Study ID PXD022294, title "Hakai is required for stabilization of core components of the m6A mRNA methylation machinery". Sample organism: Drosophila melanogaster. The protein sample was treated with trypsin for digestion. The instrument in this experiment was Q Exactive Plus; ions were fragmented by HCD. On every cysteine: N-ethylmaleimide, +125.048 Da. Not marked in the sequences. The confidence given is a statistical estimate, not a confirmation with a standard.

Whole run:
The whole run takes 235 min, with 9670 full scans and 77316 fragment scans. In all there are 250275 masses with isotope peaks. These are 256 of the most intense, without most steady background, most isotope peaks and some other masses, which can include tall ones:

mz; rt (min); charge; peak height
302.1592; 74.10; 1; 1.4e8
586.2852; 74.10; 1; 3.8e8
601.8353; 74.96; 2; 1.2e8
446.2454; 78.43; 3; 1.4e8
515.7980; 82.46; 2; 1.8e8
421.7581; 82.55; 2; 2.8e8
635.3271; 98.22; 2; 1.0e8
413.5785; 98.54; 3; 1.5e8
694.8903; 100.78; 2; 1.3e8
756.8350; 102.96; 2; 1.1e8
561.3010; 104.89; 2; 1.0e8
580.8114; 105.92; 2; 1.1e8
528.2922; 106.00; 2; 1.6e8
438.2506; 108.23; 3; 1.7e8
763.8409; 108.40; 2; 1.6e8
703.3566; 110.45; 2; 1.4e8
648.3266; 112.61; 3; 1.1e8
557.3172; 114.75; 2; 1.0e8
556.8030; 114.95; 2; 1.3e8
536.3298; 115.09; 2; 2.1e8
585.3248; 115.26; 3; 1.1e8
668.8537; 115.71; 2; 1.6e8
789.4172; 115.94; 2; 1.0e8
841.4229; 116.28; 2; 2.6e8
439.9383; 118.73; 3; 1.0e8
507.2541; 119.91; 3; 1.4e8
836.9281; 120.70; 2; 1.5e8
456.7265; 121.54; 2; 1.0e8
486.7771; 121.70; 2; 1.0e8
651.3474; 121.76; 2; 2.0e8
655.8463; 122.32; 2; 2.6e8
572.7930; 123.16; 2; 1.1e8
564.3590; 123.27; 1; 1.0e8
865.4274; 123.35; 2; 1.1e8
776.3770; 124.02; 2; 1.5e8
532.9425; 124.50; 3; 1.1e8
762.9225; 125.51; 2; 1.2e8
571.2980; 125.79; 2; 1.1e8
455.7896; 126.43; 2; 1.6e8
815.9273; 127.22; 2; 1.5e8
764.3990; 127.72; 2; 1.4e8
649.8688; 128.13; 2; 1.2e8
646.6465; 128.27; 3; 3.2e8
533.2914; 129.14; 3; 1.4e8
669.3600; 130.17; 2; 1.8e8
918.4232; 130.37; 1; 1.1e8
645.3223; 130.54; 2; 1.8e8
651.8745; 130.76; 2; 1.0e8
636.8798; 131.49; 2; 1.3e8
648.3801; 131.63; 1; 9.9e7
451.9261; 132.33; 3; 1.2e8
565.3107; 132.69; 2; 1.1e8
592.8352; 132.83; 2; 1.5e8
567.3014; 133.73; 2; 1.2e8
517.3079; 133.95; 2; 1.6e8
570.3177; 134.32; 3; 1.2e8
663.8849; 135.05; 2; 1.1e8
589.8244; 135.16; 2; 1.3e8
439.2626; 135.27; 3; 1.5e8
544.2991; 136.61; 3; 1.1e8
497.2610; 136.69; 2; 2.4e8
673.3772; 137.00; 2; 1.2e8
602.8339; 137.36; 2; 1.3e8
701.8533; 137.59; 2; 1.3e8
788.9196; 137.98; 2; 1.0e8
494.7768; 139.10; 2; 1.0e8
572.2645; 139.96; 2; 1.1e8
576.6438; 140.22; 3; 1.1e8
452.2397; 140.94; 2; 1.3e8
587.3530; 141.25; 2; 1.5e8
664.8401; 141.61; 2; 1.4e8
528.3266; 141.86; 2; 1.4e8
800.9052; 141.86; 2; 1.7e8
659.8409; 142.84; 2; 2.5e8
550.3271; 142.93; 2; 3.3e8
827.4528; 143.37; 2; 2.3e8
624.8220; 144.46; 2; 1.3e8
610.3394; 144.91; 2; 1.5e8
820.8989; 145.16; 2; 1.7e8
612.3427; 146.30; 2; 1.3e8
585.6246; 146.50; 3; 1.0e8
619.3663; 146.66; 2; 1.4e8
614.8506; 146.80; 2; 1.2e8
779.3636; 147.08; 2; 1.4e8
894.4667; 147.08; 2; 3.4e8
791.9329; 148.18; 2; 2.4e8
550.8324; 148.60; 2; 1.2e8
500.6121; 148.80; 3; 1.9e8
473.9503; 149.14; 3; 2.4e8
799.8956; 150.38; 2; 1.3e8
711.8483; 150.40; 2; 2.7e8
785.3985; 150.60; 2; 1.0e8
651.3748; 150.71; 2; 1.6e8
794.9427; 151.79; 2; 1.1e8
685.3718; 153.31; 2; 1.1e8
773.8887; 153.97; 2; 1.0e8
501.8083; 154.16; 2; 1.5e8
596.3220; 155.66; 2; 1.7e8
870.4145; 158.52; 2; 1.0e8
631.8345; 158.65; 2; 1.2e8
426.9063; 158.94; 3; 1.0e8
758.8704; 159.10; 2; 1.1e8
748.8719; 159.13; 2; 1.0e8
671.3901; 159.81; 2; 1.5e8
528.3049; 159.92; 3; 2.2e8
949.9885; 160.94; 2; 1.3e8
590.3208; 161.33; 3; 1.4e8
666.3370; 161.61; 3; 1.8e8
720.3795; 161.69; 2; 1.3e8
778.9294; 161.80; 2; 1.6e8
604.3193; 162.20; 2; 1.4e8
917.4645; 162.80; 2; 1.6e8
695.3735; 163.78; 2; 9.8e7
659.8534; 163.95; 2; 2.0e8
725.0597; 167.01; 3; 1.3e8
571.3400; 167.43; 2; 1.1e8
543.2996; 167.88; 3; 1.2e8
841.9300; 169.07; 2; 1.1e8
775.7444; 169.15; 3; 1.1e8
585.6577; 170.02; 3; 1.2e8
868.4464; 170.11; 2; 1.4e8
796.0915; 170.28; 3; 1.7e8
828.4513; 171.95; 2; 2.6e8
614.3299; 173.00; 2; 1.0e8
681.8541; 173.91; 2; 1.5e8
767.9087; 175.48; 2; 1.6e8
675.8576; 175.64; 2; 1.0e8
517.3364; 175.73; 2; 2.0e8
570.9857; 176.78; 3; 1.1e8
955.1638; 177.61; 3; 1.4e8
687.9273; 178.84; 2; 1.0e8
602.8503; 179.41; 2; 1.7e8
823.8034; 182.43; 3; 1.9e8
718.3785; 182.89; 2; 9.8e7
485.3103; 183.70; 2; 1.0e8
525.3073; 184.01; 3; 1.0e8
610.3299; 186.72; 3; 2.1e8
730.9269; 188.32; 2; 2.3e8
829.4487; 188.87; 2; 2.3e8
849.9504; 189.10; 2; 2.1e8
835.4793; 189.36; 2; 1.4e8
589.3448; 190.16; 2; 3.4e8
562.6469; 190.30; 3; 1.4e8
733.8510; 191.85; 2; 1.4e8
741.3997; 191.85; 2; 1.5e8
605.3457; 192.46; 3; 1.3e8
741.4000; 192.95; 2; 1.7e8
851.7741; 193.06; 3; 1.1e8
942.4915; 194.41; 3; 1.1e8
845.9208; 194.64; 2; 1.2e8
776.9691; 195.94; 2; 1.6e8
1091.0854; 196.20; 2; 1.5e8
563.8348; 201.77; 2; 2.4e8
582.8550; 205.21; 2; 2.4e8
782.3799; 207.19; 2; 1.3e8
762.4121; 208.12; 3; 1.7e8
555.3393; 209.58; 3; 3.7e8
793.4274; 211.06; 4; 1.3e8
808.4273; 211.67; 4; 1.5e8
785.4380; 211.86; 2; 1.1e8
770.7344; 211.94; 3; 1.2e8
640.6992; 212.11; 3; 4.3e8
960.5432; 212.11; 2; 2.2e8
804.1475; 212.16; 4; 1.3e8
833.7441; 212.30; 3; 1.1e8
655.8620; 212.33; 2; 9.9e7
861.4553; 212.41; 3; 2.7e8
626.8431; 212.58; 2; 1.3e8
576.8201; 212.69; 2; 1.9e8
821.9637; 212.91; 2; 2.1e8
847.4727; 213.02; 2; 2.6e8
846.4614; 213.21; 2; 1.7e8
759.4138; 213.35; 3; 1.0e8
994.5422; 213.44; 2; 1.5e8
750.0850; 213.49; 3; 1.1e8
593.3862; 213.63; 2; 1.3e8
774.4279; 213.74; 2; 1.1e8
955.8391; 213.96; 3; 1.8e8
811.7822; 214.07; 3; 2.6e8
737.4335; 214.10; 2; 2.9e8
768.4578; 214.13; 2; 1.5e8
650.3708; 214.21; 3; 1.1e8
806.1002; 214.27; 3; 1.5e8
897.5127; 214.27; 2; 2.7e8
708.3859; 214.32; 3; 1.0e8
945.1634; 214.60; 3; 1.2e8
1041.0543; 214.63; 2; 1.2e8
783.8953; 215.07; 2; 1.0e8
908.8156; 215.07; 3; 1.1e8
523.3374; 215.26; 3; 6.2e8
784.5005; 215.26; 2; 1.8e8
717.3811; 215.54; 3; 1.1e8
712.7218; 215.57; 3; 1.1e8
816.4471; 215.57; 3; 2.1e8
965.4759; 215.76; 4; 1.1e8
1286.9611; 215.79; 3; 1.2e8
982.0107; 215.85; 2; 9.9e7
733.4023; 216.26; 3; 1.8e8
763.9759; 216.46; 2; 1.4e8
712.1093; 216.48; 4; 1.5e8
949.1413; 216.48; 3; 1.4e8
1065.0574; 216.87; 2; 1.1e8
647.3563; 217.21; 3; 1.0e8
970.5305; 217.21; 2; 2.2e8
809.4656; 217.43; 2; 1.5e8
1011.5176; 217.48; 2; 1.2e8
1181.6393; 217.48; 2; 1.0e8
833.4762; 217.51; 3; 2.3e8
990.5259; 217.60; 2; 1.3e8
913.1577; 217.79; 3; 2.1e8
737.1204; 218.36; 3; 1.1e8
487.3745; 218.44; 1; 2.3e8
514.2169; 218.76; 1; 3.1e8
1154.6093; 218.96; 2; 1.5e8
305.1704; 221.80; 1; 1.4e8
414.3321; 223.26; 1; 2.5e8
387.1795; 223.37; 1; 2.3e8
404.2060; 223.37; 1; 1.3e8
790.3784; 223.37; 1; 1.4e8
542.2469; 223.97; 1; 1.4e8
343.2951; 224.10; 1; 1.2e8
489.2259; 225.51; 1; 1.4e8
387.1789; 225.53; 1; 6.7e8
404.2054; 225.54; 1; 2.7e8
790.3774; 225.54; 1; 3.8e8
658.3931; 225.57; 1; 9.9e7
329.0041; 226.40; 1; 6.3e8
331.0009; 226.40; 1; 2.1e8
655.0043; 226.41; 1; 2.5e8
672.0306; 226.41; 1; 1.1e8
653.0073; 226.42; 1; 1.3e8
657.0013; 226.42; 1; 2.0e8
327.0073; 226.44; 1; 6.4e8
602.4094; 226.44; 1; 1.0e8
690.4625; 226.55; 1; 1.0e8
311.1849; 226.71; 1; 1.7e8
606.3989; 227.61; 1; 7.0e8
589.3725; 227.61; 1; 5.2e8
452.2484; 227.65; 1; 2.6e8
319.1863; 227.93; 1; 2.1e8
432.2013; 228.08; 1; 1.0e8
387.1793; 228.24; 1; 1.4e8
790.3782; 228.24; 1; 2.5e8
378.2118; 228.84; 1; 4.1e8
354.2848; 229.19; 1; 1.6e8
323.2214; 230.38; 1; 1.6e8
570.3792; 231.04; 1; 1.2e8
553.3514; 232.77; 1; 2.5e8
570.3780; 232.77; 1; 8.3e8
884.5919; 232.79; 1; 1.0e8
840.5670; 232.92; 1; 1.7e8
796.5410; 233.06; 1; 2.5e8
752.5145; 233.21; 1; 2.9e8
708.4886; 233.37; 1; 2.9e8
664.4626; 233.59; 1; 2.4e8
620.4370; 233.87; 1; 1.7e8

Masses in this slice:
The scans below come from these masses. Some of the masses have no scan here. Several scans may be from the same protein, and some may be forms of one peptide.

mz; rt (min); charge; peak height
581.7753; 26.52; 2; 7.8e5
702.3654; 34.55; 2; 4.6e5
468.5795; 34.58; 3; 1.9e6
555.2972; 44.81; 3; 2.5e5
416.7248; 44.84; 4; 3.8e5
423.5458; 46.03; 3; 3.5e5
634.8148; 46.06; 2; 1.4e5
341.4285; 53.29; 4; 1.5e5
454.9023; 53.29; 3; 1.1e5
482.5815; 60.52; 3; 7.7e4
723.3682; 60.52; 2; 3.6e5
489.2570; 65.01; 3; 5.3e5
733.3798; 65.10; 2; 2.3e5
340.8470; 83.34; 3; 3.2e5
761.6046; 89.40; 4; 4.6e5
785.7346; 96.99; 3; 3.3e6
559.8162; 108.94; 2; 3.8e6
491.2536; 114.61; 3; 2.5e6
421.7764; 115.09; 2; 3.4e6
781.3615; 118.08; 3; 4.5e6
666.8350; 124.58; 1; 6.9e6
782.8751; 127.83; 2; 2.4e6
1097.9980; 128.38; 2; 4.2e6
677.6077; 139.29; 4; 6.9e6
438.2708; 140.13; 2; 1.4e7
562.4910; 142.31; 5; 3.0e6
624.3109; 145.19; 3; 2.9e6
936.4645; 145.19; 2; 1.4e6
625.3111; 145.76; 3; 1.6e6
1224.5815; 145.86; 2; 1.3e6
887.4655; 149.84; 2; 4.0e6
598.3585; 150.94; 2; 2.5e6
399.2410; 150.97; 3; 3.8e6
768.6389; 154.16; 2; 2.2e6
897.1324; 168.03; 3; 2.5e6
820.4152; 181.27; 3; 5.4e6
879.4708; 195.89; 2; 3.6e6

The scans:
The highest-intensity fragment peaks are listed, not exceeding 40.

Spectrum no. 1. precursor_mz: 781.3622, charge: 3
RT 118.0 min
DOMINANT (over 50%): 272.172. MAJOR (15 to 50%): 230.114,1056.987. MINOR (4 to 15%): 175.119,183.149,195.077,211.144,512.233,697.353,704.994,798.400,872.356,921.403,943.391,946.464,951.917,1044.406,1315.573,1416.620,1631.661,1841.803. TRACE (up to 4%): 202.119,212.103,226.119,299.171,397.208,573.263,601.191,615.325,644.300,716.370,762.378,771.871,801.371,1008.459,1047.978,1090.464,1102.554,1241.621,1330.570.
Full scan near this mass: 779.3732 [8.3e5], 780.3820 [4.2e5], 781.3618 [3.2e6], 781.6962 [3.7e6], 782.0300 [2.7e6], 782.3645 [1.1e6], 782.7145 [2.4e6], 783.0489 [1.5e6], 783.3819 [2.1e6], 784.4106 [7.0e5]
Identified fragments: y(1) = 175.119, y(2) = 272.172, y(5) = 573.263, y(6) = 644.300, y(7) = 872.356, y(8) = 943.391, y(9) = 1090.464, y(11) = 1315.573, y(12) = 1416.620, y(14) 2+ = 801.371, y(17) 2+ = 951.917, y(18) 2+ = 1008.459, y(19) 2+ = 1056.987, y(19) 3+ = 704.994, b(2) = 230.114, y(19)-H2O 2+ = 1047.978, b(2)-H2O = 212.103, a(2) = 202.119, a(3) = 299.171, int(PL-CO) = 183.149, int(PL) = 211.144, int(QP) = 226.119, int(PLGE) = 397.208, int(PLGED) = 512.233
Best match: TQPLGEDGKTPQFACAGEDPR [99%]

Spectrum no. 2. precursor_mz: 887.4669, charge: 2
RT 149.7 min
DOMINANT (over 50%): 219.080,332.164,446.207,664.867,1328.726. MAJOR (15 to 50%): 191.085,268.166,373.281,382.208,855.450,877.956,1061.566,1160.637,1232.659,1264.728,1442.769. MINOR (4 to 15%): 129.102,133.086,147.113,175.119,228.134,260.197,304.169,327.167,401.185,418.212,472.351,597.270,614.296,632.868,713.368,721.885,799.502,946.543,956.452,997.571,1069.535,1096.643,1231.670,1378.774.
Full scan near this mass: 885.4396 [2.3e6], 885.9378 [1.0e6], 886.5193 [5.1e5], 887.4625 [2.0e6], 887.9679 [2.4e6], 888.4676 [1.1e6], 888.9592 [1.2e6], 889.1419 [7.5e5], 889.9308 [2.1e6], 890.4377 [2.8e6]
Identified fragments: y(1) = 147.113, y(2) = 260.197, y(3) = 373.281, y(4) = 472.351, y(8) = 799.502, y(9) = 946.543, y(10) = 1061.566, y(11) = 1160.637, y(12) = 1231.670, y(13) = 1328.726, y(13) 2+ = 664.867, y(14) = 1442.769, y(14) 2+ = 721.885, b(2) = 219.080, b(3) = 332.164, b(4) = 446.207, b(6) = 614.296, b(7) = 713.368, y(1)-H2O = 129.102, y(10)-CH4SO = 997.571, y(11)-CH4SO = 1096.643, y(13)-CH4SO = 1264.728, y(13)-CH4SO 2+ = 632.868, y(14)-CH4SO = 1378.774, b(3)-CH4SO = 268.166, b(4)-CH4SO = 382.208, b(6)-NH3 = 597.270, a(2) = 191.085, a(3) = 304.169, a(4) = 418.212, int(LN) = 228.134
Best match: M[+15.9949]ALNPAVDM[+15.9949]ANAAVLLK [99%]

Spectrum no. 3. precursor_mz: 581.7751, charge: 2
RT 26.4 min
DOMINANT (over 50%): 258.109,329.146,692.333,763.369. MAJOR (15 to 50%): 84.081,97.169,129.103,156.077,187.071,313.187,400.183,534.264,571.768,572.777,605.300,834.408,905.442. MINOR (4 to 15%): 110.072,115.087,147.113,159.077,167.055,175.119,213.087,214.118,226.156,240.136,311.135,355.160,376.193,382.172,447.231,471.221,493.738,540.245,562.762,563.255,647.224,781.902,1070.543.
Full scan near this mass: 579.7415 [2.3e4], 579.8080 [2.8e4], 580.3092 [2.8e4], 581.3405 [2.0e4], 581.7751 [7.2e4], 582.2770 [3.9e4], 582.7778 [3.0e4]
Identified fragments: y(1) = 175.119, y(3) = 376.193, y(4) = 447.231, y(5) = 534.264, y(6) = 605.300, y(7) = 692.333, y(8) = 763.369, y(9) = 834.408, y(10) = 905.442, b(2) = 187.071, b(3) = 258.109, b(4) = 329.146, b(5) = 400.183, b(6) = 471.221, b(4)-H2O = 311.135, b(5)-H2O = 382.172, b(7)-H2O = 540.245, a(2) = 159.077, int(AAA) = 214.118
Best match: DAAAAASASASNR [99%]

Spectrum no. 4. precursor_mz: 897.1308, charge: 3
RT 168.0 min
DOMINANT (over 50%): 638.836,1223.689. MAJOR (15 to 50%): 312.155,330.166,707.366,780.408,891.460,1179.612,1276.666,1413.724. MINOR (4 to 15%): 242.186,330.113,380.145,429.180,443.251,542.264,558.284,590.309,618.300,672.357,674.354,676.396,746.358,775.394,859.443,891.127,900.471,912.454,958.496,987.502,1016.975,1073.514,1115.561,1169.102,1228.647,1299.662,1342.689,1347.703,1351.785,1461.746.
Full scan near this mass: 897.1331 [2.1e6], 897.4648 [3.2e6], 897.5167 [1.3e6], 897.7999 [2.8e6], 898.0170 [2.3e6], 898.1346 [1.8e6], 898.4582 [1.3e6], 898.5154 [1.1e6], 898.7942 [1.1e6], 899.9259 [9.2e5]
Identified fragments: y(7) = 775.394, y(8) = 912.454, y(11) = 1179.612, y(11) 2+ = 590.309, y(12) = 1276.666, y(12) 2+ = 638.836, y(13) = 1347.703, y(13) 2+ = 674.354, y(14) = 1461.746, y(21) 2+ = 1169.102, b(5) = 618.300, b(6) = 746.358, b(7) = 859.443, b(8) = 987.502, b(9) = 1115.561, b(9) 2+ = 558.284, b(10) = 1228.647, b(11) = 1342.689, b(12) = 1413.724, b(12) 2+ = 707.366, parent-H2O 3+ = 891.127, parent-NH3 3+ = 891.460, int(ELS-H2O) = 312.155, int(ELS) = 330.166
Best match: [-17.0265]-QQLQHQLQQLNAPPGLHELSEAAR [99%]

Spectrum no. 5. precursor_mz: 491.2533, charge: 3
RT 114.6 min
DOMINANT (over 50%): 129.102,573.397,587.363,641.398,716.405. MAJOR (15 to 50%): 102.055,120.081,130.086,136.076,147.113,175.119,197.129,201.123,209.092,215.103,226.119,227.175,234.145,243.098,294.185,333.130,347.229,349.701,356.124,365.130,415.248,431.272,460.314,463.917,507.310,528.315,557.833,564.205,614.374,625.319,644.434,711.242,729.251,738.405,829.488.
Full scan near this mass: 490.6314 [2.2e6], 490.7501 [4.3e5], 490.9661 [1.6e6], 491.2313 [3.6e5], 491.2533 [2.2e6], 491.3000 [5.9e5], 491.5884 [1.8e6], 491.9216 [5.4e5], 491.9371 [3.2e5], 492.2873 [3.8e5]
Identified fragments: y(1) = 147.113, y(2) = 234.145, y(3) = 347.229, y(4) = 460.314, y(5) = 573.397, y(6) = 644.434, b(6) = 729.251, b(6) 2+ = 365.130, y(1)-H2O = 129.102, y(1)-NH3 = 130.086, b(5)-H2O = 564.205, b(6)-H2O = 711.242, b(6)-H2O 2+ = 356.124, a(1) = 102.055
Best match: EGHEEM[+15.9949]VALLLSK [99%]
Probable co-eluting peptide: NKLTAIIEGVQKR, charge 3, m/z 490.63; its peaks: y(1) = 175.119, y(3) = 431.272, b(5) = 528.315, y(5) = 587.363, b(6) = 641.398, y(6) = 716.405, y(7) = 829.488

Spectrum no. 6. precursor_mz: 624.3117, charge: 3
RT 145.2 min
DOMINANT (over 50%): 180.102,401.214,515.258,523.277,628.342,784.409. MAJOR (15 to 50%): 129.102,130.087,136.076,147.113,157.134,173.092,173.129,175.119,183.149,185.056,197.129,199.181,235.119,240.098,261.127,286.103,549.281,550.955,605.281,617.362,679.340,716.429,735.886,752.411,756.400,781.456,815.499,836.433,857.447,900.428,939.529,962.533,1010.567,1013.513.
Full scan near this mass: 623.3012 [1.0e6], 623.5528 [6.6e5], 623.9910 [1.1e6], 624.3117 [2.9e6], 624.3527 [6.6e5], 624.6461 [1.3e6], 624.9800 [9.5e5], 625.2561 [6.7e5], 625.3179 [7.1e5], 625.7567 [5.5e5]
Identified fragments: y(1) = 147.113, y(7) = 781.456, y(9) = 939.529, y(10) = 1010.567, y(13) 2+ = 679.340, y(14) 2+ = 735.886, y(15) 2+ = 784.409, y(15) 3+ = 523.277, y(1)-H2O = 129.102, y(1)-NH3 = 130.087, y(15)-CH4SO 2+ = 752.411, b(2)-H2O = 185.056, b(3)-H2O = 286.103
Best match: DSTPLM[+15.9949]EAASAGHLDIVK [90%]

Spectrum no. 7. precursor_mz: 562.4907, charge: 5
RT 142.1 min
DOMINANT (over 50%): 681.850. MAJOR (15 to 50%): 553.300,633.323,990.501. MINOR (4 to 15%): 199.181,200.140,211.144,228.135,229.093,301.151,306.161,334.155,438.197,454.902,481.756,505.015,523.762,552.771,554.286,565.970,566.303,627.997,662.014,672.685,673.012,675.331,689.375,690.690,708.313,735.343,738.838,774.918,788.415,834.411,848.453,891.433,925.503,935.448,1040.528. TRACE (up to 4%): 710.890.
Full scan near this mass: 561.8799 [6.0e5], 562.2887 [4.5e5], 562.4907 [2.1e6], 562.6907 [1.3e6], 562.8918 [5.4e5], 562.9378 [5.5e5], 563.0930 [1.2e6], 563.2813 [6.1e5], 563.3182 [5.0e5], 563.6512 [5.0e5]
Identified fragments: y(5) = 689.375, y(7) = 925.503, y(8) = 1040.528, y(10) 2+ = 633.323, y(11) 2+ = 681.850, y(11) 3+ = 454.902, b(9) = 891.433, b(10) = 990.501, b(5)-H2O = 438.197, int(NL-CO) = 200.140, int(NL) = 228.135
Best match: GVDSPHANLVINIDPPQDHVTYLHR via the M+1 peak [90%]

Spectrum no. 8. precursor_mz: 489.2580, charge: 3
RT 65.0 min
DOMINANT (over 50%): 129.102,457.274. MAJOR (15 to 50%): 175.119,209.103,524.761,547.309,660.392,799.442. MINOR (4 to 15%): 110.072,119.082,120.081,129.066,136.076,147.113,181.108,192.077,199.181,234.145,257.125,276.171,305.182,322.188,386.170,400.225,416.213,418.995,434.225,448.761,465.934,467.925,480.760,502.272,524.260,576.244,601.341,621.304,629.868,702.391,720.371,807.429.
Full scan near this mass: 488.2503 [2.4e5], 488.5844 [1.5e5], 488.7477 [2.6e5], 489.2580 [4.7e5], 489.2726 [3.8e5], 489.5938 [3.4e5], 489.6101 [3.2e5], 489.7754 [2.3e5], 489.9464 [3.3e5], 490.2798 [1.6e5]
Identified fragments: y(1) = 147.113, y(2) = 234.145, y(3) = 305.182, y(4) = 434.225, y(5) = 547.309, y(6) = 660.392, y(7) = 807.429, y(1)-H2O = 129.102, y(4)-H2O = 416.213, y(4)-NH3 2+ = 209.103, y(6)-NH3 2+ = 322.188, parent-CH4SO 3+ = 467.925
Best match: LKDNSTM[+15.9949]LIEASK [99%]

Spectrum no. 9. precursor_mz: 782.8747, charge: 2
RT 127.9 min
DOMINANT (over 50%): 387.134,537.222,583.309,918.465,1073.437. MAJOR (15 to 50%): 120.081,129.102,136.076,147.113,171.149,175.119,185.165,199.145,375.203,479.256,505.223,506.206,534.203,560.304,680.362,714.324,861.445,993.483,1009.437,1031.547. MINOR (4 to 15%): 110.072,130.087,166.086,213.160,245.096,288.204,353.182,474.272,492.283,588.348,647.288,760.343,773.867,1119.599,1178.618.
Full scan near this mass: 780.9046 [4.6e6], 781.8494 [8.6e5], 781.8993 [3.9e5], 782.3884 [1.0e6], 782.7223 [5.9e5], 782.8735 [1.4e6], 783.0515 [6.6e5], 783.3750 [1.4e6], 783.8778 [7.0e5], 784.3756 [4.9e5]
Identified fragments: y(1) = 175.119, y(5) = 588.348, y(8) = 861.445, y(9) = 918.465, y(10) = 1031.547, y(11) = 1178.618, b(3) = 387.134, b(4) = 534.203, b(5) = 647.288, a(4) = 506.206, parent-H2O 2+ = 773.867, int(FIGG) = 375.203, imm(F) = 120.081
Best match: CSAFIGGTDVAKDR [90%]

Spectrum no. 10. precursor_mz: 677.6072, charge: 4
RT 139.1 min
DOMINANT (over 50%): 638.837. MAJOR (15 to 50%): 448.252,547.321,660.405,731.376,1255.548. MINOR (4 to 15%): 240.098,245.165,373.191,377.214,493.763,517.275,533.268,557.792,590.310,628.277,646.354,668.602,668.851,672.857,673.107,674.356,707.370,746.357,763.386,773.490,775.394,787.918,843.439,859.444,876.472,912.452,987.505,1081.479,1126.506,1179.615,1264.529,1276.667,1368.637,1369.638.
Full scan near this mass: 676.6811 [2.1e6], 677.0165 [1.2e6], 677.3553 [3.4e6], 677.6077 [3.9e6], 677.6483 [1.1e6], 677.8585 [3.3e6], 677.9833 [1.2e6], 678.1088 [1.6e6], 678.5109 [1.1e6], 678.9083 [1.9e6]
Identified fragments: y(5) = 533.268, y(6) = 646.354, y(7) = 775.394, y(8) = 912.452, y(11) = 1179.615, y(11) 2+ = 590.310, y(12) = 1276.667, y(12) 2+ = 638.837, y(13) 2+ = 674.356, y(14) 2+ = 731.376, y(15) 2+ = 787.918, b(6) = 763.386, b(7) = 876.472, y(16)-NH3 2+ = 843.439, b(2)-NH3 = 240.098, b(6)-NH3 = 746.357, b(6)-H2O 2+ = 373.191, b(7)-NH3 = 859.444, b(8)-NH3 = 987.505, b(8)-H2O 2+ = 493.763, b(9)-H2O 2+ = 557.792, b(12)-NH3 2+ = 707.370, parent-H2O 4+ = 672.857, parent-NH3 4+ = 673.107
Best match: QQLQHQLQQLNAPPGLHELSEAAR via the M+1 peak [90%]

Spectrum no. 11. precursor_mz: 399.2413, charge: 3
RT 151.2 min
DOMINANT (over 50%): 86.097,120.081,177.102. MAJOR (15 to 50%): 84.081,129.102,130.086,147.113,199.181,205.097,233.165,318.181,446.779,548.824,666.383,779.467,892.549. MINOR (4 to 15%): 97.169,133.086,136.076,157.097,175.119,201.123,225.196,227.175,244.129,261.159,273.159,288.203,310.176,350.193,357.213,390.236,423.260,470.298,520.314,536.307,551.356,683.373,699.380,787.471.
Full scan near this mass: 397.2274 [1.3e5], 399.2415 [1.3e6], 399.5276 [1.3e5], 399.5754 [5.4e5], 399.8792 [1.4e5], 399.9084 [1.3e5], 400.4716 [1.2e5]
Identified fragments: y(1) = 147.113, y(2) = 310.176, y(3) = 423.260, y(4) = 551.356, y(5) = 666.383, y(6) = 779.467, y(6) 2+ = 390.236, y(7) = 892.549, y(7) 2+ = 446.779, y(8) 2+ = 520.314, y(9) 2+ = 548.824, b(2) = 157.097, y(1)-NH3 = 130.086, a(2) = 129.102, int(GF-CO) = 177.102, int(LL-CO) = 199.181, int(GF) = 205.097, int(LL) = 227.175, int(FL-CO) = 233.165, int(DK) = 244.129, int(FL) = 261.159, int(GFL) = 318.181, int(LDK) = 357.213, int(LLDK) = 470.298, imm(K-NH3) = 84.081, imm(L/I) = 86.097, imm(F) = 120.081, imm(Y) = 136.076
Best match: VGFLLDKLYK [99%]

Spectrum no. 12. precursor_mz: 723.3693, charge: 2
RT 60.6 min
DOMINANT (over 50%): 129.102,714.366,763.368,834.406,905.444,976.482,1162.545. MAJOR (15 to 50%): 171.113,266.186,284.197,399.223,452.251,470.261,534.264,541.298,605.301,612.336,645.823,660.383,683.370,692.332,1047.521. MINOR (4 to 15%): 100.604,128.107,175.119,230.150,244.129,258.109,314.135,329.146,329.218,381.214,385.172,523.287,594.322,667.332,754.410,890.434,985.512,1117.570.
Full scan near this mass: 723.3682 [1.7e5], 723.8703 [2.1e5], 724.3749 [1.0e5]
Relative to scan 3, the neutral mass is about 283.19 Da heavier. The peaks in common include scan 3's y(1), y(5), y(6), y(7), y(8), y(9) and y(10). Moved by the same mass: scan 3's b(2) to 470.261 (b(4) here), b(3) to 541.298 (b(5) here), b(4) to 612.336 (b(6) here), b(5) to 683.370 (b(7) here), b(6) to 754.410 (b(8) here).
Identified fragments: y(1) = 175.119, y(5) = 534.264, y(6) = 605.301, y(7) = 692.332, y(8) = 763.368, y(9) = 834.406, y(10) = 905.444, y(11) = 976.482, y(12) = 1047.521, y(13) = 1162.545, y(14) 2+ = 645.823, b(2) = 284.197, b(3) = 399.223, b(4) = 470.261, b(5) = 541.298, b(6) = 612.336, b(7) = 683.370, b(8) = 754.410, b(2)-H2O = 266.186, b(3)-H2O = 381.214, b(4)-H2O = 452.251, b(5)-H2O = 523.287, b(6)-H2O = 594.322, a(1) = 128.107, parent-H2O 2+ = 714.366, int(KD) = 244.129, int(DAA) = 258.109, int(DAAA) = 329.146
Best match: [+42.0106]-LKDAAAAASASASNR [85%]

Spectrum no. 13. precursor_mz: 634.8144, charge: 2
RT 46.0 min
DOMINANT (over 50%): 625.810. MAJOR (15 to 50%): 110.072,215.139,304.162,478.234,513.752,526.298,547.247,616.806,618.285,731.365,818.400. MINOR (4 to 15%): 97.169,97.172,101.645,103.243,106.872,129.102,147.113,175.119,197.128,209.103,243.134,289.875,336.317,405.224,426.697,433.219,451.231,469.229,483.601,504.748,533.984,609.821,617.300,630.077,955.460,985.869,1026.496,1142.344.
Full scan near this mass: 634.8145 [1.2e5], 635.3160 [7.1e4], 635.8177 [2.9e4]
Identified fragments: y(1) = 175.119, y(2) = 304.162, y(5) = 547.247, y(6) = 618.285, y(7) = 731.365, y(8) = 818.400, y(9) = 955.460, y(9) 2+ = 478.234, y(10) = 1026.496, y(10) 2+ = 513.752, b(2) = 243.134, b(4) = 451.231, y(9)-H2O 2+ = 469.229, y(10)-H2O 2+ = 504.748, b(4)-H2O = 433.219, a(2) = 215.139, parent-H2O 2+ = 625.810, int(AH) = 209.103, imm(H) = 110.072
Best match: EIAHSLAGGEER [99%]

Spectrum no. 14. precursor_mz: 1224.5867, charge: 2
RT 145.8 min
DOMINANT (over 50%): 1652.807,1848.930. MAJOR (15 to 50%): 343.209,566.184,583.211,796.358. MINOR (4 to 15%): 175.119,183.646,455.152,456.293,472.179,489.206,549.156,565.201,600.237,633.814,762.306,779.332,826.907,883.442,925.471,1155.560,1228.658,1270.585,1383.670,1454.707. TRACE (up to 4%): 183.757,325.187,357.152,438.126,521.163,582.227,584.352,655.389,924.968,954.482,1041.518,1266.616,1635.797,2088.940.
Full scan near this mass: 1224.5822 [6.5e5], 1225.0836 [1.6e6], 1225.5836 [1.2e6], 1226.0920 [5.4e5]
Identified fragments: y(1) = 175.119, y(3) = 343.209, y(4) = 456.293, y(5) = 584.352, y(6) = 655.389, y(7) = 883.442, y(8) = 954.482, y(9) = 1041.518, y(10) = 1155.560, y(11) = 1270.585, y(12) = 1383.670, y(13) = 1454.707, y(15) = 1652.807, y(15) 2+ = 826.907, y(17) = 1848.930, y(17) 2+ = 924.968, b(5) = 472.179, b(6) = 600.237, b(8) = 796.358, b(5)-NH3 = 455.152, b(6)-H2O = 582.227, b(6)-NH3 = 583.211, b(8)-NH3 = 779.332, b(20)-NH3 = 2088.940, int(QPV) = 325.187, int(NNQ) = 357.152, y(17) 2+ isotope = 925.471
Best match: GADNNQPVPTALDNSACAQIPAR [99%]

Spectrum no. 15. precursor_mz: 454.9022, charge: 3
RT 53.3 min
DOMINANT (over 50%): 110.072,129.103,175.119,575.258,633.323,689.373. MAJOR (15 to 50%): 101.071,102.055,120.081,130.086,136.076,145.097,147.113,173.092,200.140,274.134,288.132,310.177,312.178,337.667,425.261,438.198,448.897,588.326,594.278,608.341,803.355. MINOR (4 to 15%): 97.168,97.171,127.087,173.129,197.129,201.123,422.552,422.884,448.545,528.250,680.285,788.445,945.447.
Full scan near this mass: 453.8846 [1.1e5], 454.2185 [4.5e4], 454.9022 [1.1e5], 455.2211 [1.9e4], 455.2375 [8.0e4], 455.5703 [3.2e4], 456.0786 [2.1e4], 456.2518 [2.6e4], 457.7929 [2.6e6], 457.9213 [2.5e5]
Identified fragments: y(1) = 175.119, y(2) = 312.178, y(3) = 425.261, y(4) = 588.326, y(5) = 689.373, y(6) = 788.445, y(10) 2+ = 633.323, y(10) 3+ = 422.552, b(4) = 438.198, b(5) = 575.258, b(5) 2+ = 288.132, b(6) 2+ = 337.667, parent-H2O 3+ = 448.897, int(VT-CO) = 173.129, int(VT) = 201.123, imm(Q) = 101.071, imm(H) = 110.072, imm(Y) = 136.076, y(10) 3+ isotope = 422.884
Best match: PPQDHVTYLHR [99%]

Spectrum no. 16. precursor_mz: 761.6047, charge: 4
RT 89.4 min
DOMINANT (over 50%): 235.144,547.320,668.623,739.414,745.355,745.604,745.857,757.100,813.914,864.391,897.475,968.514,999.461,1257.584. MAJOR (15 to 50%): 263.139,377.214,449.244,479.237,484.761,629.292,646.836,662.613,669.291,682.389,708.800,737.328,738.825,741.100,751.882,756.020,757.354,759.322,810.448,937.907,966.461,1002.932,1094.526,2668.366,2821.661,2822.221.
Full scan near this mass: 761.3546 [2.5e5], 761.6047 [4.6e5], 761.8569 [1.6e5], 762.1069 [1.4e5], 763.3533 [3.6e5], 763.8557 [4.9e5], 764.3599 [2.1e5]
Identified fragments: y(6) = 682.389, y(7) = 739.414, y(8) = 810.448, y(9) = 897.475, y(9) 2+ = 449.244, y(10) = 968.514, y(10) 2+ = 484.761, y(16) 2+ = 813.914, b(5) = 479.237, b(7) = 737.328, b(13) 2+ = 708.800, b(14) 2+ = 759.322, b(16) 2+ = 864.391, b(17) 2+ = 937.907, b(18) 3+ = 668.623, parent-CH4SO 4+ = 745.355, parent-NH3 4+ = 757.100, parent-CH4SO 4+ isotope = 745.604, parent-CH4SO 4+ 2nd isotope = 745.857, parent-NH3 4+ isotope = 757.354
Best match: HGANVEEQNENGHTPLM[+15.9949]EAASAGHVEVAK via the M+1 peak [90%]

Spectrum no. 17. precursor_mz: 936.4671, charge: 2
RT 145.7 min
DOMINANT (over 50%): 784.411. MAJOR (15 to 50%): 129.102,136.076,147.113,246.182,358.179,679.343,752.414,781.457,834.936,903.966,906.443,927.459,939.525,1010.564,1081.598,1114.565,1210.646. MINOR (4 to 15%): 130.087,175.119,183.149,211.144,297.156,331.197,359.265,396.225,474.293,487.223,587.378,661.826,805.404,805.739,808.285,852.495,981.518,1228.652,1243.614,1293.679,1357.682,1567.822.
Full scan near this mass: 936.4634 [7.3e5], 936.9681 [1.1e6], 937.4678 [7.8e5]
Identified fragments: y(1) = 147.113, y(2) = 246.182, y(3) = 359.265, y(4) = 474.293, y(5) = 587.378, y(7) = 781.457, y(8) = 852.495, y(9) = 939.525, y(10) = 1010.564, y(11) = 1081.598, y(12) = 1210.646, y(13) = 1357.682, y(13) 2+ = 679.343, y(15) = 1567.822, y(15) 2+ = 784.411, y(16) 2+ = 834.936, y(1)-H2O = 129.102, y(1)-NH3 = 130.087, y(13)-CH4SO = 1293.679, y(15)-CH4SO 2+ = 752.414, parent-CH4SO 2+ = 903.966, parent-NH3 2+ = 927.459, int(PL-CO) = 183.149, int(PL) = 211.144, int(PLM[+15.9949]) = 358.179, int(PLM[+15.9949]E) = 487.223
Best match: DSTPLM[+15.9949]EAASAGHLDIVK via the M+1 peak [99%]

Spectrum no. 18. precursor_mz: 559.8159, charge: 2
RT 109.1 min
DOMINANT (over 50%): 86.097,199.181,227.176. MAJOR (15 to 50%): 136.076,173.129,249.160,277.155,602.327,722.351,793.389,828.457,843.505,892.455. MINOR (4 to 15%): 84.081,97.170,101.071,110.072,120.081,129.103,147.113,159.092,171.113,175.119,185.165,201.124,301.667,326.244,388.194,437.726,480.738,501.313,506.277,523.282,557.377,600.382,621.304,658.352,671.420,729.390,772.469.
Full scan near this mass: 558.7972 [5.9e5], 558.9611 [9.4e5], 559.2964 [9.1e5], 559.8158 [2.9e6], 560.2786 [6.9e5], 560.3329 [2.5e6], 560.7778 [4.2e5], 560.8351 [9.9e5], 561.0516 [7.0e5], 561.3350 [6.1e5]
Identified fragments: y(1) = 175.119, y(4) = 506.277, y(5) = 621.304, y(6) = 722.351, y(7) = 793.389, y(8) = 892.455, b(2) = 227.176, b(3) = 326.244, y(6)-CH4SO = 658.352, y(7)-CH4SO = 729.390, y(7)-H2O 2+ = 388.194, y(8)-CH4SO = 828.457, y(8)-H2O 2+ = 437.726, a(2) = 199.181, int(VA) = 171.113, imm(L/I) = 86.097
Best match: ILVATDLM[+15.9949]AR [99%]
Probable co-eluting peptide: YLATAVVINR, charge 2, m/z 560.33; its peaks: b(2) = 277.155, y(4) = 501.313, y(5) = 600.382, y(6) = 671.420, y(7) = 772.469, y(8) = 843.505

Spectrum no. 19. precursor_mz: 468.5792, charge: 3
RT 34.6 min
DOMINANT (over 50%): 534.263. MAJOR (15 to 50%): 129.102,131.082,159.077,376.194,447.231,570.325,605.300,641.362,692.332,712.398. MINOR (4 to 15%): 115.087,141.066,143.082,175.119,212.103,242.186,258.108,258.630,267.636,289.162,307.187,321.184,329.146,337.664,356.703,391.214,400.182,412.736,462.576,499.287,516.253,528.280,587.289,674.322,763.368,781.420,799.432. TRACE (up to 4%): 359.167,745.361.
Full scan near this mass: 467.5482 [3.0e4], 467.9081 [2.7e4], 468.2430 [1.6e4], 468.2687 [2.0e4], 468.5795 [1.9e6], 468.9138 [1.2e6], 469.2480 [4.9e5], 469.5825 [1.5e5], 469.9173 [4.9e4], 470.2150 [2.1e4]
Against scan 12, the neutral mass is about 42.01 Da lighter. Recurring here: that scan's y(1), y(5), y(6), y(7) and y(8). Moved by the same mass: scan 12's b(2) to 242.186, b(5) to 499.287, b(6) to 570.325, b(7) to 641.362, b(8) to 712.398.
Identified fragments: y(1) = 175.119, y(2) = 289.162, y(3) = 376.194, y(4) = 447.231, y(5) = 534.263, y(5) 2+ = 267.636, y(6) = 605.300, y(7) = 692.332, y(8) = 763.368, b(2) = 242.186, b(5) = 499.287, b(6) = 570.325, b(7) = 641.362, b(7) 2+ = 321.184, b(8) = 712.398, b(8) 2+ = 356.703, b(9) = 799.432, y(3)-NH3 = 359.167, y(5)-H2O = 516.253, y(5)-H2O 2+ = 258.630, y(6)-H2O = 587.289, y(7)-H2O = 674.322, y(7)-H2O 2+ = 337.664, y(8)-H2O = 745.361, b(9)-H2O = 781.420, b(9)-H2O 2+ = 391.214, parent-H2O 3+ = 462.576, int(AA-CO) = 115.087, int(AS-CO) = 131.082, int(AS-H2O) = 141.066, int(AA) = 143.082, int(AS) = 159.077, int(DAA) = 258.108, int(DAAA) = 329.146
Best match: LKDAAAAASASASNR [98%]

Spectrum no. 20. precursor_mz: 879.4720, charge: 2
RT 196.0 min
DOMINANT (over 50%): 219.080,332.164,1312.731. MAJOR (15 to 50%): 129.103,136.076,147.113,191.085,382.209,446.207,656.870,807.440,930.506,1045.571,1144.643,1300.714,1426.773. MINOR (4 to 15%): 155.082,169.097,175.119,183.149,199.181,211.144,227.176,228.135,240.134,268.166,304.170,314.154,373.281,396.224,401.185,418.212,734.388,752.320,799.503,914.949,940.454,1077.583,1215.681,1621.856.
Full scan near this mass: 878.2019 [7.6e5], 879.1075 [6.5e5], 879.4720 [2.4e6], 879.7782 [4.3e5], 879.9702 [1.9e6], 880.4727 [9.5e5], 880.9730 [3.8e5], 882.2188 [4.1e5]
Compared with scan 2, this peptide measures about 15.99 Da lighter. Recurring here: scan 2's b(2), b(3), b(4), y(1), y(3) and y(8). Moved by the same mass, divided by the ion's charge: scan 2's y(10) to 1045.571, y(11) to 1144.643, y(12) to 1215.681, y(13) to 1312.731, y(13) 2+ to 656.870.
Identified fragments: y(1) = 147.113, y(3) = 373.281, y(8) = 799.503, y(10) = 1045.571, y(11) = 1144.643, y(12) = 1215.681, y(13) = 1312.731, y(13) 2+ = 656.870, y(14) = 1426.773, b(2) = 219.080, b(3) = 332.164, b(4) = 446.207, y(1)-H2O = 129.103, b(2)-CH4SO = 155.082, b(3)-CH4SO = 268.166, b(3)-H2O = 314.154, b(4)-CH4SO = 382.209, a(2) = 191.085, a(3) = 304.170, a(4) = 418.212, int(PA) = 169.097, int(LL-CO) = 199.181, int(LL) = 227.176, int(LN) = 228.135, int(ALNP) = 396.224
Best match: M[+15.9949]ALNPAVDMANAAVLLK [99%]

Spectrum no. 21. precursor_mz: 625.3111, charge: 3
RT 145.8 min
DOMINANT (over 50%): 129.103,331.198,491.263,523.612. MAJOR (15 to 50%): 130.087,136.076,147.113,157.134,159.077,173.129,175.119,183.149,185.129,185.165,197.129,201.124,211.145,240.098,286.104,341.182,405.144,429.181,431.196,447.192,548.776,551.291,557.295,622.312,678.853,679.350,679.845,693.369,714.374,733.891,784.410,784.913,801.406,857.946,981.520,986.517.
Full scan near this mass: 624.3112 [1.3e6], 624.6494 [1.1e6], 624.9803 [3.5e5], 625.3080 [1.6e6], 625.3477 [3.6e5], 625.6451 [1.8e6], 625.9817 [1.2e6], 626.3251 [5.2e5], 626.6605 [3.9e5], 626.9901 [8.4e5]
Identified fragments: y(1) = 147.113, y(13) 2+ = 679.350, y(15) 2+ = 784.410, y(1)-H2O = 129.103, y(1)-NH3 = 130.087, b(3)-H2O = 286.104, y(15) 2+ isotope = 784.913
Best match: DSTPLM[+15.9949]EAASAGHLDIVK via the M+3 peak [60%]

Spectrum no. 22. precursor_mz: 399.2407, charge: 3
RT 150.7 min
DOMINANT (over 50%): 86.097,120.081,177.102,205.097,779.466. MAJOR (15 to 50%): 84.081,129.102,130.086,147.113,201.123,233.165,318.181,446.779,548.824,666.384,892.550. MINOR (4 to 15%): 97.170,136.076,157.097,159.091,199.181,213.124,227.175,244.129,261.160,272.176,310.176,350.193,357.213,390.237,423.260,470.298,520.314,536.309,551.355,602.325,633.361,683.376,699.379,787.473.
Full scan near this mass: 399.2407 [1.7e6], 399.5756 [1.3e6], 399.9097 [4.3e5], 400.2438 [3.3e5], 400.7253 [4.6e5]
Same precursor as scan 11 and at about the same time. Shared peaks include scan 11's y(4), y(5), y(6), y(6) 2+, y(7), y(7) 2+, y(8) 2+ and y(9) 2+.
Identified fragments: y(1) = 147.113, y(2) = 310.176, y(3) = 423.260, y(4) = 551.355, y(5) = 666.384, y(6) = 779.466, y(6) 2+ = 390.237, y(7) = 892.550, y(7) 2+ = 446.779, y(8) 2+ = 520.314, y(9) 2+ = 548.824, b(2) = 157.097, y(1)-NH3 = 130.086, a(2) = 129.102, int(GF-CO) = 177.102, int(LL-CO) = 199.181, int(GF) = 205.097, int(LL) = 227.175, int(FL-CO) = 233.165, int(DK) = 244.129, int(FL) = 261.160, int(GFL) = 318.181, int(LDK) = 357.213, int(LLDK) = 470.298, imm(K-NH3) = 84.081, imm(L/I) = 86.097, imm(F) = 120.081, imm(Y) = 136.076
Best match: VGFLLDKLYK [99%]

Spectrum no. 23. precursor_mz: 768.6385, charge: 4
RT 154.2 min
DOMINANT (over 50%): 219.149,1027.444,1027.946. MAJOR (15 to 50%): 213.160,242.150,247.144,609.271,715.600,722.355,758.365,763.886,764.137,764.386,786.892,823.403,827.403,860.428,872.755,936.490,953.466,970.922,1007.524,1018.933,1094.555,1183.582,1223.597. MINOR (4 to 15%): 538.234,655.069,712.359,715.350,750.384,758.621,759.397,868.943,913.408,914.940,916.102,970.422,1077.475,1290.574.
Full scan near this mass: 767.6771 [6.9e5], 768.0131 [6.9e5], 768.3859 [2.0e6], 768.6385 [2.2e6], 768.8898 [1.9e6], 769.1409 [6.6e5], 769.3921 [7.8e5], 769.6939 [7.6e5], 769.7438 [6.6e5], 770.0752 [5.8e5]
Identified fragments: y(3) = 538.234, y(4) = 609.271, y(5) = 722.355, y(6) = 823.403, y(7) = 936.490, y(8) = 1007.524, y(9) = 1094.555, y(10) = 1223.597, y(15) 2+ = 914.940, y(23) 3+ = 872.755, y(25) 3+ = 953.466, y(25) 4+ = 715.350, b(2) = 213.160, b(15) 2+ = 786.892, b(16) 2+ = 860.428, b(20) 3+ = 712.359, parent-H2O 4+ = 763.886, parent-NH3 4+ = 764.137, int(AGI) = 242.150, y(25) 4+ isotope = 715.600, parent-NH3 4+ isotope = 764.386
Best match: VLLEHGAGINTHSNEFKESALTLACYK via the M+1 peak [99%]

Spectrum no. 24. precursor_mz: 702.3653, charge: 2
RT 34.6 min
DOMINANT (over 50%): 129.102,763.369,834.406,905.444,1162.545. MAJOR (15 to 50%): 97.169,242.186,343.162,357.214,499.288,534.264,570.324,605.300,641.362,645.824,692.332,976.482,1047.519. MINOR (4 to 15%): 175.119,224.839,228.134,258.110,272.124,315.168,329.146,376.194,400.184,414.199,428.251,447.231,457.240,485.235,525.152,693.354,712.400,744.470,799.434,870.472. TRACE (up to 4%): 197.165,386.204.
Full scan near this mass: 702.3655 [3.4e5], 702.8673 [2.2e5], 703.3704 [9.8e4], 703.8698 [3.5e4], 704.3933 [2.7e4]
Same neutral mass as scan 19, in a different charge state and at about the same time. Recurring here: scan 19's b(9), y(1), y(3), y(4), y(5), y(6), y(7) and y(8).
Identified fragments: y(1) = 175.119, y(3) = 376.194, y(4) = 447.231, y(5) = 534.264, y(6) = 605.300, y(7) = 692.332, y(8) = 763.369, y(9) = 834.406, y(10) = 905.444, y(11) = 976.482, y(12) = 1047.519, y(13) = 1162.545, y(14) 2+ = 645.824, b(2) = 242.186, b(3) = 357.214, b(4) = 428.251, b(5) = 499.288, b(6) = 570.324, b(7) = 641.362, b(8) = 712.400, b(9) = 799.434, b(10) = 870.472, int(DAA) = 258.110, int(KDA) = 315.168, int(DAAA) = 329.146, int(KDAA) = 386.204
Best match: LKDAAAAASASASNR [99%]

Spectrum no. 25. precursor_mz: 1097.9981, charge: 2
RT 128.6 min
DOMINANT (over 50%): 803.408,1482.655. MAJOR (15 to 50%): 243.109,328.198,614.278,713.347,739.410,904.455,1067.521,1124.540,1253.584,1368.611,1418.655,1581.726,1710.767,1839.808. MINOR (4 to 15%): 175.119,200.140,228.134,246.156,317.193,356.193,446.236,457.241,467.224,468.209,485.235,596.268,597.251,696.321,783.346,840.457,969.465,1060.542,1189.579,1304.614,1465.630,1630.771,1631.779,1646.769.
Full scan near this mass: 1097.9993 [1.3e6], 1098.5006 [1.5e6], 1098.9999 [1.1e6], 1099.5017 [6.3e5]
Identified fragments: y(1) = 175.119, y(2) = 246.156, y(3) = 317.193, y(4) = 446.236, y(7) = 803.408, y(8) = 904.455, y(9) = 1067.521, y(10) = 1124.540, y(11) = 1253.584, y(12) = 1368.611, y(13) = 1482.655, y(14) = 1581.726, y(15) = 1710.767, y(16) = 1839.808, b(3) = 243.109, b(4) = 356.193, b(5) = 485.235, b(6) = 614.278, b(7) = 713.347, y(7)-CH4SO = 739.410, y(8)-CH4SO = 840.457, y(10)-CH4SO = 1060.542, y(11)-CH4SO = 1189.579, y(12)-CH4SO = 1304.614, y(13)-CH4SO = 1418.655, y(13)-NH3 = 1465.630, y(15)-CH4SO = 1646.769, b(5)-H2O = 467.224, b(5)-NH3 = 468.209, b(6)-H2O = 596.268, b(6)-NH3 = 597.251, b(7)-NH3 = 696.321, a(4) = 328.198, a(5) = 457.241, int(NI-CO) = 200.140, int(NI) = 228.134
Best match: GANIEEVNDEGYTPLM[+15.9949]EAAR [99%]

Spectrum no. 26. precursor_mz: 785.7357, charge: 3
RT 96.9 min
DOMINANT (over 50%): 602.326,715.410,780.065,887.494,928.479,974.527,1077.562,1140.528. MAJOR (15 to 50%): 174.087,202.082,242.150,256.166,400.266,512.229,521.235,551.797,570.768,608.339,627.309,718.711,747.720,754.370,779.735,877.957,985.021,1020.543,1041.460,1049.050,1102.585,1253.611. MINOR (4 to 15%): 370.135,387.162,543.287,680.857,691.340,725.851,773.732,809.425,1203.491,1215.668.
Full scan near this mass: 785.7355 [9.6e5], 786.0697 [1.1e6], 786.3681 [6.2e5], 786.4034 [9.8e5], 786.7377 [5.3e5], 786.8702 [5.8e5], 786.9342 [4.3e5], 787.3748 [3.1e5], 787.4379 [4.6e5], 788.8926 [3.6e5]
Identified fragments: y(3) = 400.266, y(5) = 602.326, y(6) = 715.410, y(8) = 887.494, y(9) = 974.527, y(10) = 1102.585, y(10) 2+ = 551.797, y(11) = 1215.668, y(11) 2+ = 608.339, y(15) 2+ = 809.425, y(16) 2+ = 877.957, y(17) 2+ = 928.479, y(18) 2+ = 985.021, y(19) 2+ = 1020.543, y(20) 2+ = 1049.050, y(21) 2+ = 1077.562, y(21) 3+ = 718.711, y(22) 3+ = 747.720, b(2) = 202.082, b(5) = 387.162, b(11) = 1041.460, b(11) 2+ = 521.235, b(12) = 1140.528, b(12) 2+ = 570.768, b(13) = 1253.611, b(13) 2+ = 627.309, b(14) 2+ = 691.340, y(10)-NH3 2+ = 543.287, b(5)-NH3 = 370.135, b(11)-H2O 2+ = 512.229, b(15)-H2O 2+ = 725.851, a(2) = 174.087, parent-H2O 3+ = 779.735, parent-NH3 3+ = 780.065, int(LQ) = 242.150
Best match: NSGGAITHSSEVLQSTAISDRPK [99%]

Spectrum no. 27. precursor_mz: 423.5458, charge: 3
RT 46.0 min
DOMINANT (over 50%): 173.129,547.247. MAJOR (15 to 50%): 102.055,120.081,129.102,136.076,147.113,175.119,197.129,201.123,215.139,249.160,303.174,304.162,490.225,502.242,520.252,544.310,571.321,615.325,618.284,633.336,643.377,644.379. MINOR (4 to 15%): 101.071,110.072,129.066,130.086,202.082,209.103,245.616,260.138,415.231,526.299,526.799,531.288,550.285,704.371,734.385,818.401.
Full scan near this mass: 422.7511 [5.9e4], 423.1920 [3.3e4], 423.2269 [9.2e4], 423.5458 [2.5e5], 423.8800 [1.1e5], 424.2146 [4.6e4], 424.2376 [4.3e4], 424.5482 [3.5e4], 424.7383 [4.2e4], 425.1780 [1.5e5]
The same neutral mass as scan 13, at another charge and at about the same time. Recurring here: scan 13's y(1), y(2), y(5), y(6) and y(8).
Identified fragments: y(1) = 175.119, y(2) = 304.162, y(4) = 490.225, y(4) 2+ = 245.616, y(5) = 547.247, y(6) = 618.284, y(8) = 818.401, b(5)-H2O = 520.252, b(6)-H2O = 633.336, b(7)-H2O = 704.371, a(1) = 102.055, a(2) = 215.139, imm(H) = 110.072
Best match: EIAHSLAGGEER [99%]

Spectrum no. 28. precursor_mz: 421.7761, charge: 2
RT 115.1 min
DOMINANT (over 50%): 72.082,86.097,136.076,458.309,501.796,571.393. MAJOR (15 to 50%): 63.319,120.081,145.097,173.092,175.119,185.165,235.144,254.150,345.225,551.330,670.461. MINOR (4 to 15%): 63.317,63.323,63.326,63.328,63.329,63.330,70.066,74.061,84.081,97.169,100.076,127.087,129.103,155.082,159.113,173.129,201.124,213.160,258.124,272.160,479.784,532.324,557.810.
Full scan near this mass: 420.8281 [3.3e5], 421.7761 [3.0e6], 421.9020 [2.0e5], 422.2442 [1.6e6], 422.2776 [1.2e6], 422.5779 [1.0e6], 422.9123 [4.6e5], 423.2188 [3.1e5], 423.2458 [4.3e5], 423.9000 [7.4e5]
Identified fragments: y(1) = 175.119, y(3) = 345.225, y(4) = 458.309, y(5) = 571.393, y(6) = 670.461, b(2) = 173.092, b(3) = 272.160, b(2)-H2O = 155.082, b(3)-H2O = 254.150, a(2) = 145.097, int(TV-CO) = 173.129, int(VL-CO) = 185.165, int(TV) = 201.124, int(VL) = 213.160, imm(V) = 72.082, imm(T) = 74.061, imm(L/I) = 86.097
Best match: ATVLLGIR [99%]

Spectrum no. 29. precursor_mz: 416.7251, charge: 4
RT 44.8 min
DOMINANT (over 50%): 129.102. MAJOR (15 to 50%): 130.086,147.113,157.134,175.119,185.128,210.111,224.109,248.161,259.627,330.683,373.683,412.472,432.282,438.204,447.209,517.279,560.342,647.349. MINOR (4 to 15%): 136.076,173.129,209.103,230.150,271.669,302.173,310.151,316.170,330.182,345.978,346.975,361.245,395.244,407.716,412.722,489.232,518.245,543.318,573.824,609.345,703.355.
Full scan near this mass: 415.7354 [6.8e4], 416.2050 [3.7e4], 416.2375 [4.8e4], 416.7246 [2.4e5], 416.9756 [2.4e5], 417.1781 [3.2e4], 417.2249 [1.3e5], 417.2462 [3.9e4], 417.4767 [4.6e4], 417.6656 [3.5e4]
Identified fragments: y(1) = 147.113, y(2) = 248.161, y(3) = 361.245, y(4) = 432.282, y(5) = 560.342, y(6) 3+ = 230.150, y(7) 2+ = 395.244, y(9) 2+ = 517.279, y(10) 2+ = 573.824, y(11) 2+ = 609.345, b(2) = 209.103, b(3) = 310.151, b(4) = 447.209, b(4) 2+ = 224.109, b(5) = 518.245, b(5) 2+ = 259.627, b(6) 2+ = 316.170, b(7) 2+ = 373.683, b(8) 2+ = 438.204, y(1)-H2O = 129.102, y(1)-NH3 = 130.086, y(5)-NH3 = 543.318, y(5)-H2O 2+ = 271.669, parent-NH3 4+ = 412.472, int(AI-CO) = 157.134, int(AI) = 185.128, parent-NH3 4+ isotope = 412.722
Best match: HATHAIDETKQALTK [99%]

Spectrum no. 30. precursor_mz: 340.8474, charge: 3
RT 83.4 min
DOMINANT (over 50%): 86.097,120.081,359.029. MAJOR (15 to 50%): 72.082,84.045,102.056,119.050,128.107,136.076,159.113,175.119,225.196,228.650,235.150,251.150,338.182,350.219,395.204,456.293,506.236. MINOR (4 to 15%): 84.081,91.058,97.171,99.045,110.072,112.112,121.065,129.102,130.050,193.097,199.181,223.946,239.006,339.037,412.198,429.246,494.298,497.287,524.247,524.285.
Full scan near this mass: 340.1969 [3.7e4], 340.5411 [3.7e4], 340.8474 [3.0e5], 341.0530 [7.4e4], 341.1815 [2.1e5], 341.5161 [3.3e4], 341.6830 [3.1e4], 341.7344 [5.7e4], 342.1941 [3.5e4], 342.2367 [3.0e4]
Identified fragments: y(1) = 175.119, y(2) = 338.182, y(3) = 395.204, y(4) = 524.247, b(2) = 251.150, b(3) = 350.219, b(4) = 497.287, y(4)-H2O = 506.236, imm(V) = 72.082, imm(E-H2O) = 84.045, imm(L/I) = 86.097, imm(E) = 102.056, imm(H) = 110.072, imm(F) = 120.081, imm(Y) = 136.076
Best match: LHVFEGYR [99%]

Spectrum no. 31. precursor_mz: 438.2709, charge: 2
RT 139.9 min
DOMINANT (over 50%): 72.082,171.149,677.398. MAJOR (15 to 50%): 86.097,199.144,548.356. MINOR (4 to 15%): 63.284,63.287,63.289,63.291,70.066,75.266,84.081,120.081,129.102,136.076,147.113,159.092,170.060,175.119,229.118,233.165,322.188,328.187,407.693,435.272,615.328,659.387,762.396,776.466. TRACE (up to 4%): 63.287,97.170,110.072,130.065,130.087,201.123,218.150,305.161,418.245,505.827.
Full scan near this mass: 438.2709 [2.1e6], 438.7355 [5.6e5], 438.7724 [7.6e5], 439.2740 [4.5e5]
Identified fragments: y(1) = 175.119, y(2) = 322.188, y(3) = 435.272, y(4) = 548.356, y(5) = 677.398, y(6) = 776.466, b(2) = 199.144, b(3) = 328.187, y(2)-NH3 = 305.161, y(3)-NH3 = 418.245, y(5)-H2O = 659.387, a(2) = 171.149, int(VE-CO) = 201.123, int(VE) = 229.118, imm(V) = 72.082, imm(L/I) = 86.097, imm(F) = 120.081
Best match: VVELLFR [99%]

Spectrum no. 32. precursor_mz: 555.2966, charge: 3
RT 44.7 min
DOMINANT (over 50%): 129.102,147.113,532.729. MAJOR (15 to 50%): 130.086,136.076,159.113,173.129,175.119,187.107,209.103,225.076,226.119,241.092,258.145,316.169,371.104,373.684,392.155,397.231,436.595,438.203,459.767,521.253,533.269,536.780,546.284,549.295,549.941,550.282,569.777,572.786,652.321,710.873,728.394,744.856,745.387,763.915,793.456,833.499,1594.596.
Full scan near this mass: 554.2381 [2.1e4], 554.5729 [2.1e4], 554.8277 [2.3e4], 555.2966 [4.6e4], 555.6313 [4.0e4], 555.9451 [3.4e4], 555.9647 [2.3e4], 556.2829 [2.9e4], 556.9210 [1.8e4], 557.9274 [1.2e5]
The same neutral mass as scan 29, at another charge and at about the same time. Recurring here: that scan's b(2), b(6) 2+, b(7) 2+, b(8) 2+ and y(1).
Identified fragments: y(1) = 147.113, y(8) 2+ = 459.767, y(13) 2+ = 728.394, y(14) 2+ = 763.915, b(2) = 209.103, b(6) 2+ = 316.169, b(7) 2+ = 373.684, b(8) 2+ = 438.203, b(12) 2+ = 652.321, y(1)-H2O = 129.102, y(1)-NH3 = 130.086, parent-H2O 3+ = 549.295
Best match: HATHAIDETKQALTK [99%]

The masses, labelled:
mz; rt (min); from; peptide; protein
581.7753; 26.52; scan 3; DAAAAASASASNR; mask
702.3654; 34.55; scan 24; LKDAAAAASASASNR; mask
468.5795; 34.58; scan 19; LKDAAAAASASASNR; mask
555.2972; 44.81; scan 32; HATHAIDETKQALTK; mask
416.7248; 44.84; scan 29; HATHAIDETKQALTK; mask
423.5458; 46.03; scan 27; EIAHSLAGGEER; Gem3
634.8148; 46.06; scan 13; EIAHSLAGGEER; Gem3
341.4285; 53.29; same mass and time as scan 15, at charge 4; PPQDHVTYLHR; Gem3
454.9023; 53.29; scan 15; PPQDHVTYLHR; Gem3
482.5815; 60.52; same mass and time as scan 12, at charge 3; [+42.0106]-LKDAAAAASASASNR; mask
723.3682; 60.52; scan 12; [+42.0106]-LKDAAAAASASASNR; mask
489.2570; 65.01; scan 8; LKDNSTM[+15.9949]LIEASK; mask
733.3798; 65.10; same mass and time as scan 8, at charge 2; LKDNSTM[+15.9949]LIEASK; mask
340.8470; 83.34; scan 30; LHVFEGYR; Gem3
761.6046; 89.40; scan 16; HGANVEEQNENGHTPLM[+15.9949]EAASAGHVEVAK via the M+1 peak; mask
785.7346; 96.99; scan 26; NSGGAITHSSEVLQSTAISDRPK; mask
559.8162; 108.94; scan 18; ILVATDLM[+15.9949]AR; Gem3
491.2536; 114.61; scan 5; EGHEEM[+15.9949]VALLLSK; mask
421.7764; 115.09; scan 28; ATVLLGIR; Gem3
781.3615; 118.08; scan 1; TQPLGEDGKTPQFACAGEDPR; mask
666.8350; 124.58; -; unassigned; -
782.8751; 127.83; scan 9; CSAFIGGTDVAKDR; Gem3
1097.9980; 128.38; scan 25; GANIEEVNDEGYTPLM[+15.9949]EAAR; mask
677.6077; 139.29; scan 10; QQLQHQLQQLNAPPGLHELSEAAR via the M+1 peak; mask
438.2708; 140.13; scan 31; VVELLFR; mask
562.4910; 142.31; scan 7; GVDSPHANLVINIDPPQDHVTYLHR via the M+1 peak; Gem3
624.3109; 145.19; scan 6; DSTPLM[+15.9949]EAASAGHLDIVK; mask
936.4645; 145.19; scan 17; DSTPLM[+15.9949]EAASAGHLDIVK via the M+1 peak; mask
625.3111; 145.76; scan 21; DSTPLM[+15.9949]EAASAGHLDIVK via the M+3 peak (uncertain); mask, if the peptide is right
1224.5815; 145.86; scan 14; GADNNQPVPTALDNSACAQIPAR; mask
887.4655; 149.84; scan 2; M[+15.9949]ALNPAVDM[+15.9949]ANAAVLLK; mask
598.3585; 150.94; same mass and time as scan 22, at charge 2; VGFLLDKLYK; Gem3
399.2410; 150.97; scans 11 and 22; VGFLLDKLYK; Gem3
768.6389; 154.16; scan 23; VLLEHGAGINTHSNEFKESALTLACYK via the M+1 peak; mask
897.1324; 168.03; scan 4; [-17.0265]-QQLQHQLQQLNAPPGLHELSEAAR; mask
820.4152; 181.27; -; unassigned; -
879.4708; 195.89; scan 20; M[+15.9949]ALNPAVDMANAAVLLK; mask

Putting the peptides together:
- Scans 1, 2, 3, 4, 5, 6, 8, 10, 12, 14, 16, 17, 19, 20, 23, 24, 25, 26, 29, 31 and 32: 15 peptides of Ankyrin repeat and KH domain-containing protein mask (mask, Q9VCA8). These scans cover residues 324-340, 343-357, 520-534, 619-636, 674-729, 808-840, 1012-1024, 1030-1036, 1073-1096, 1313-1333 and 1365-1410 of its 4001 residues. Scan 21 may belong here too.
- Scans 7, 9, 11, 13, 15, 18, 22, 27, 28 and 30: 8 peptides of RNA helicase (Gem3, Q9V3C4). These scans cover residues 4-15, 125-138, 233-240, 312-319, 325-359 and 792-801 of its 1028 residues.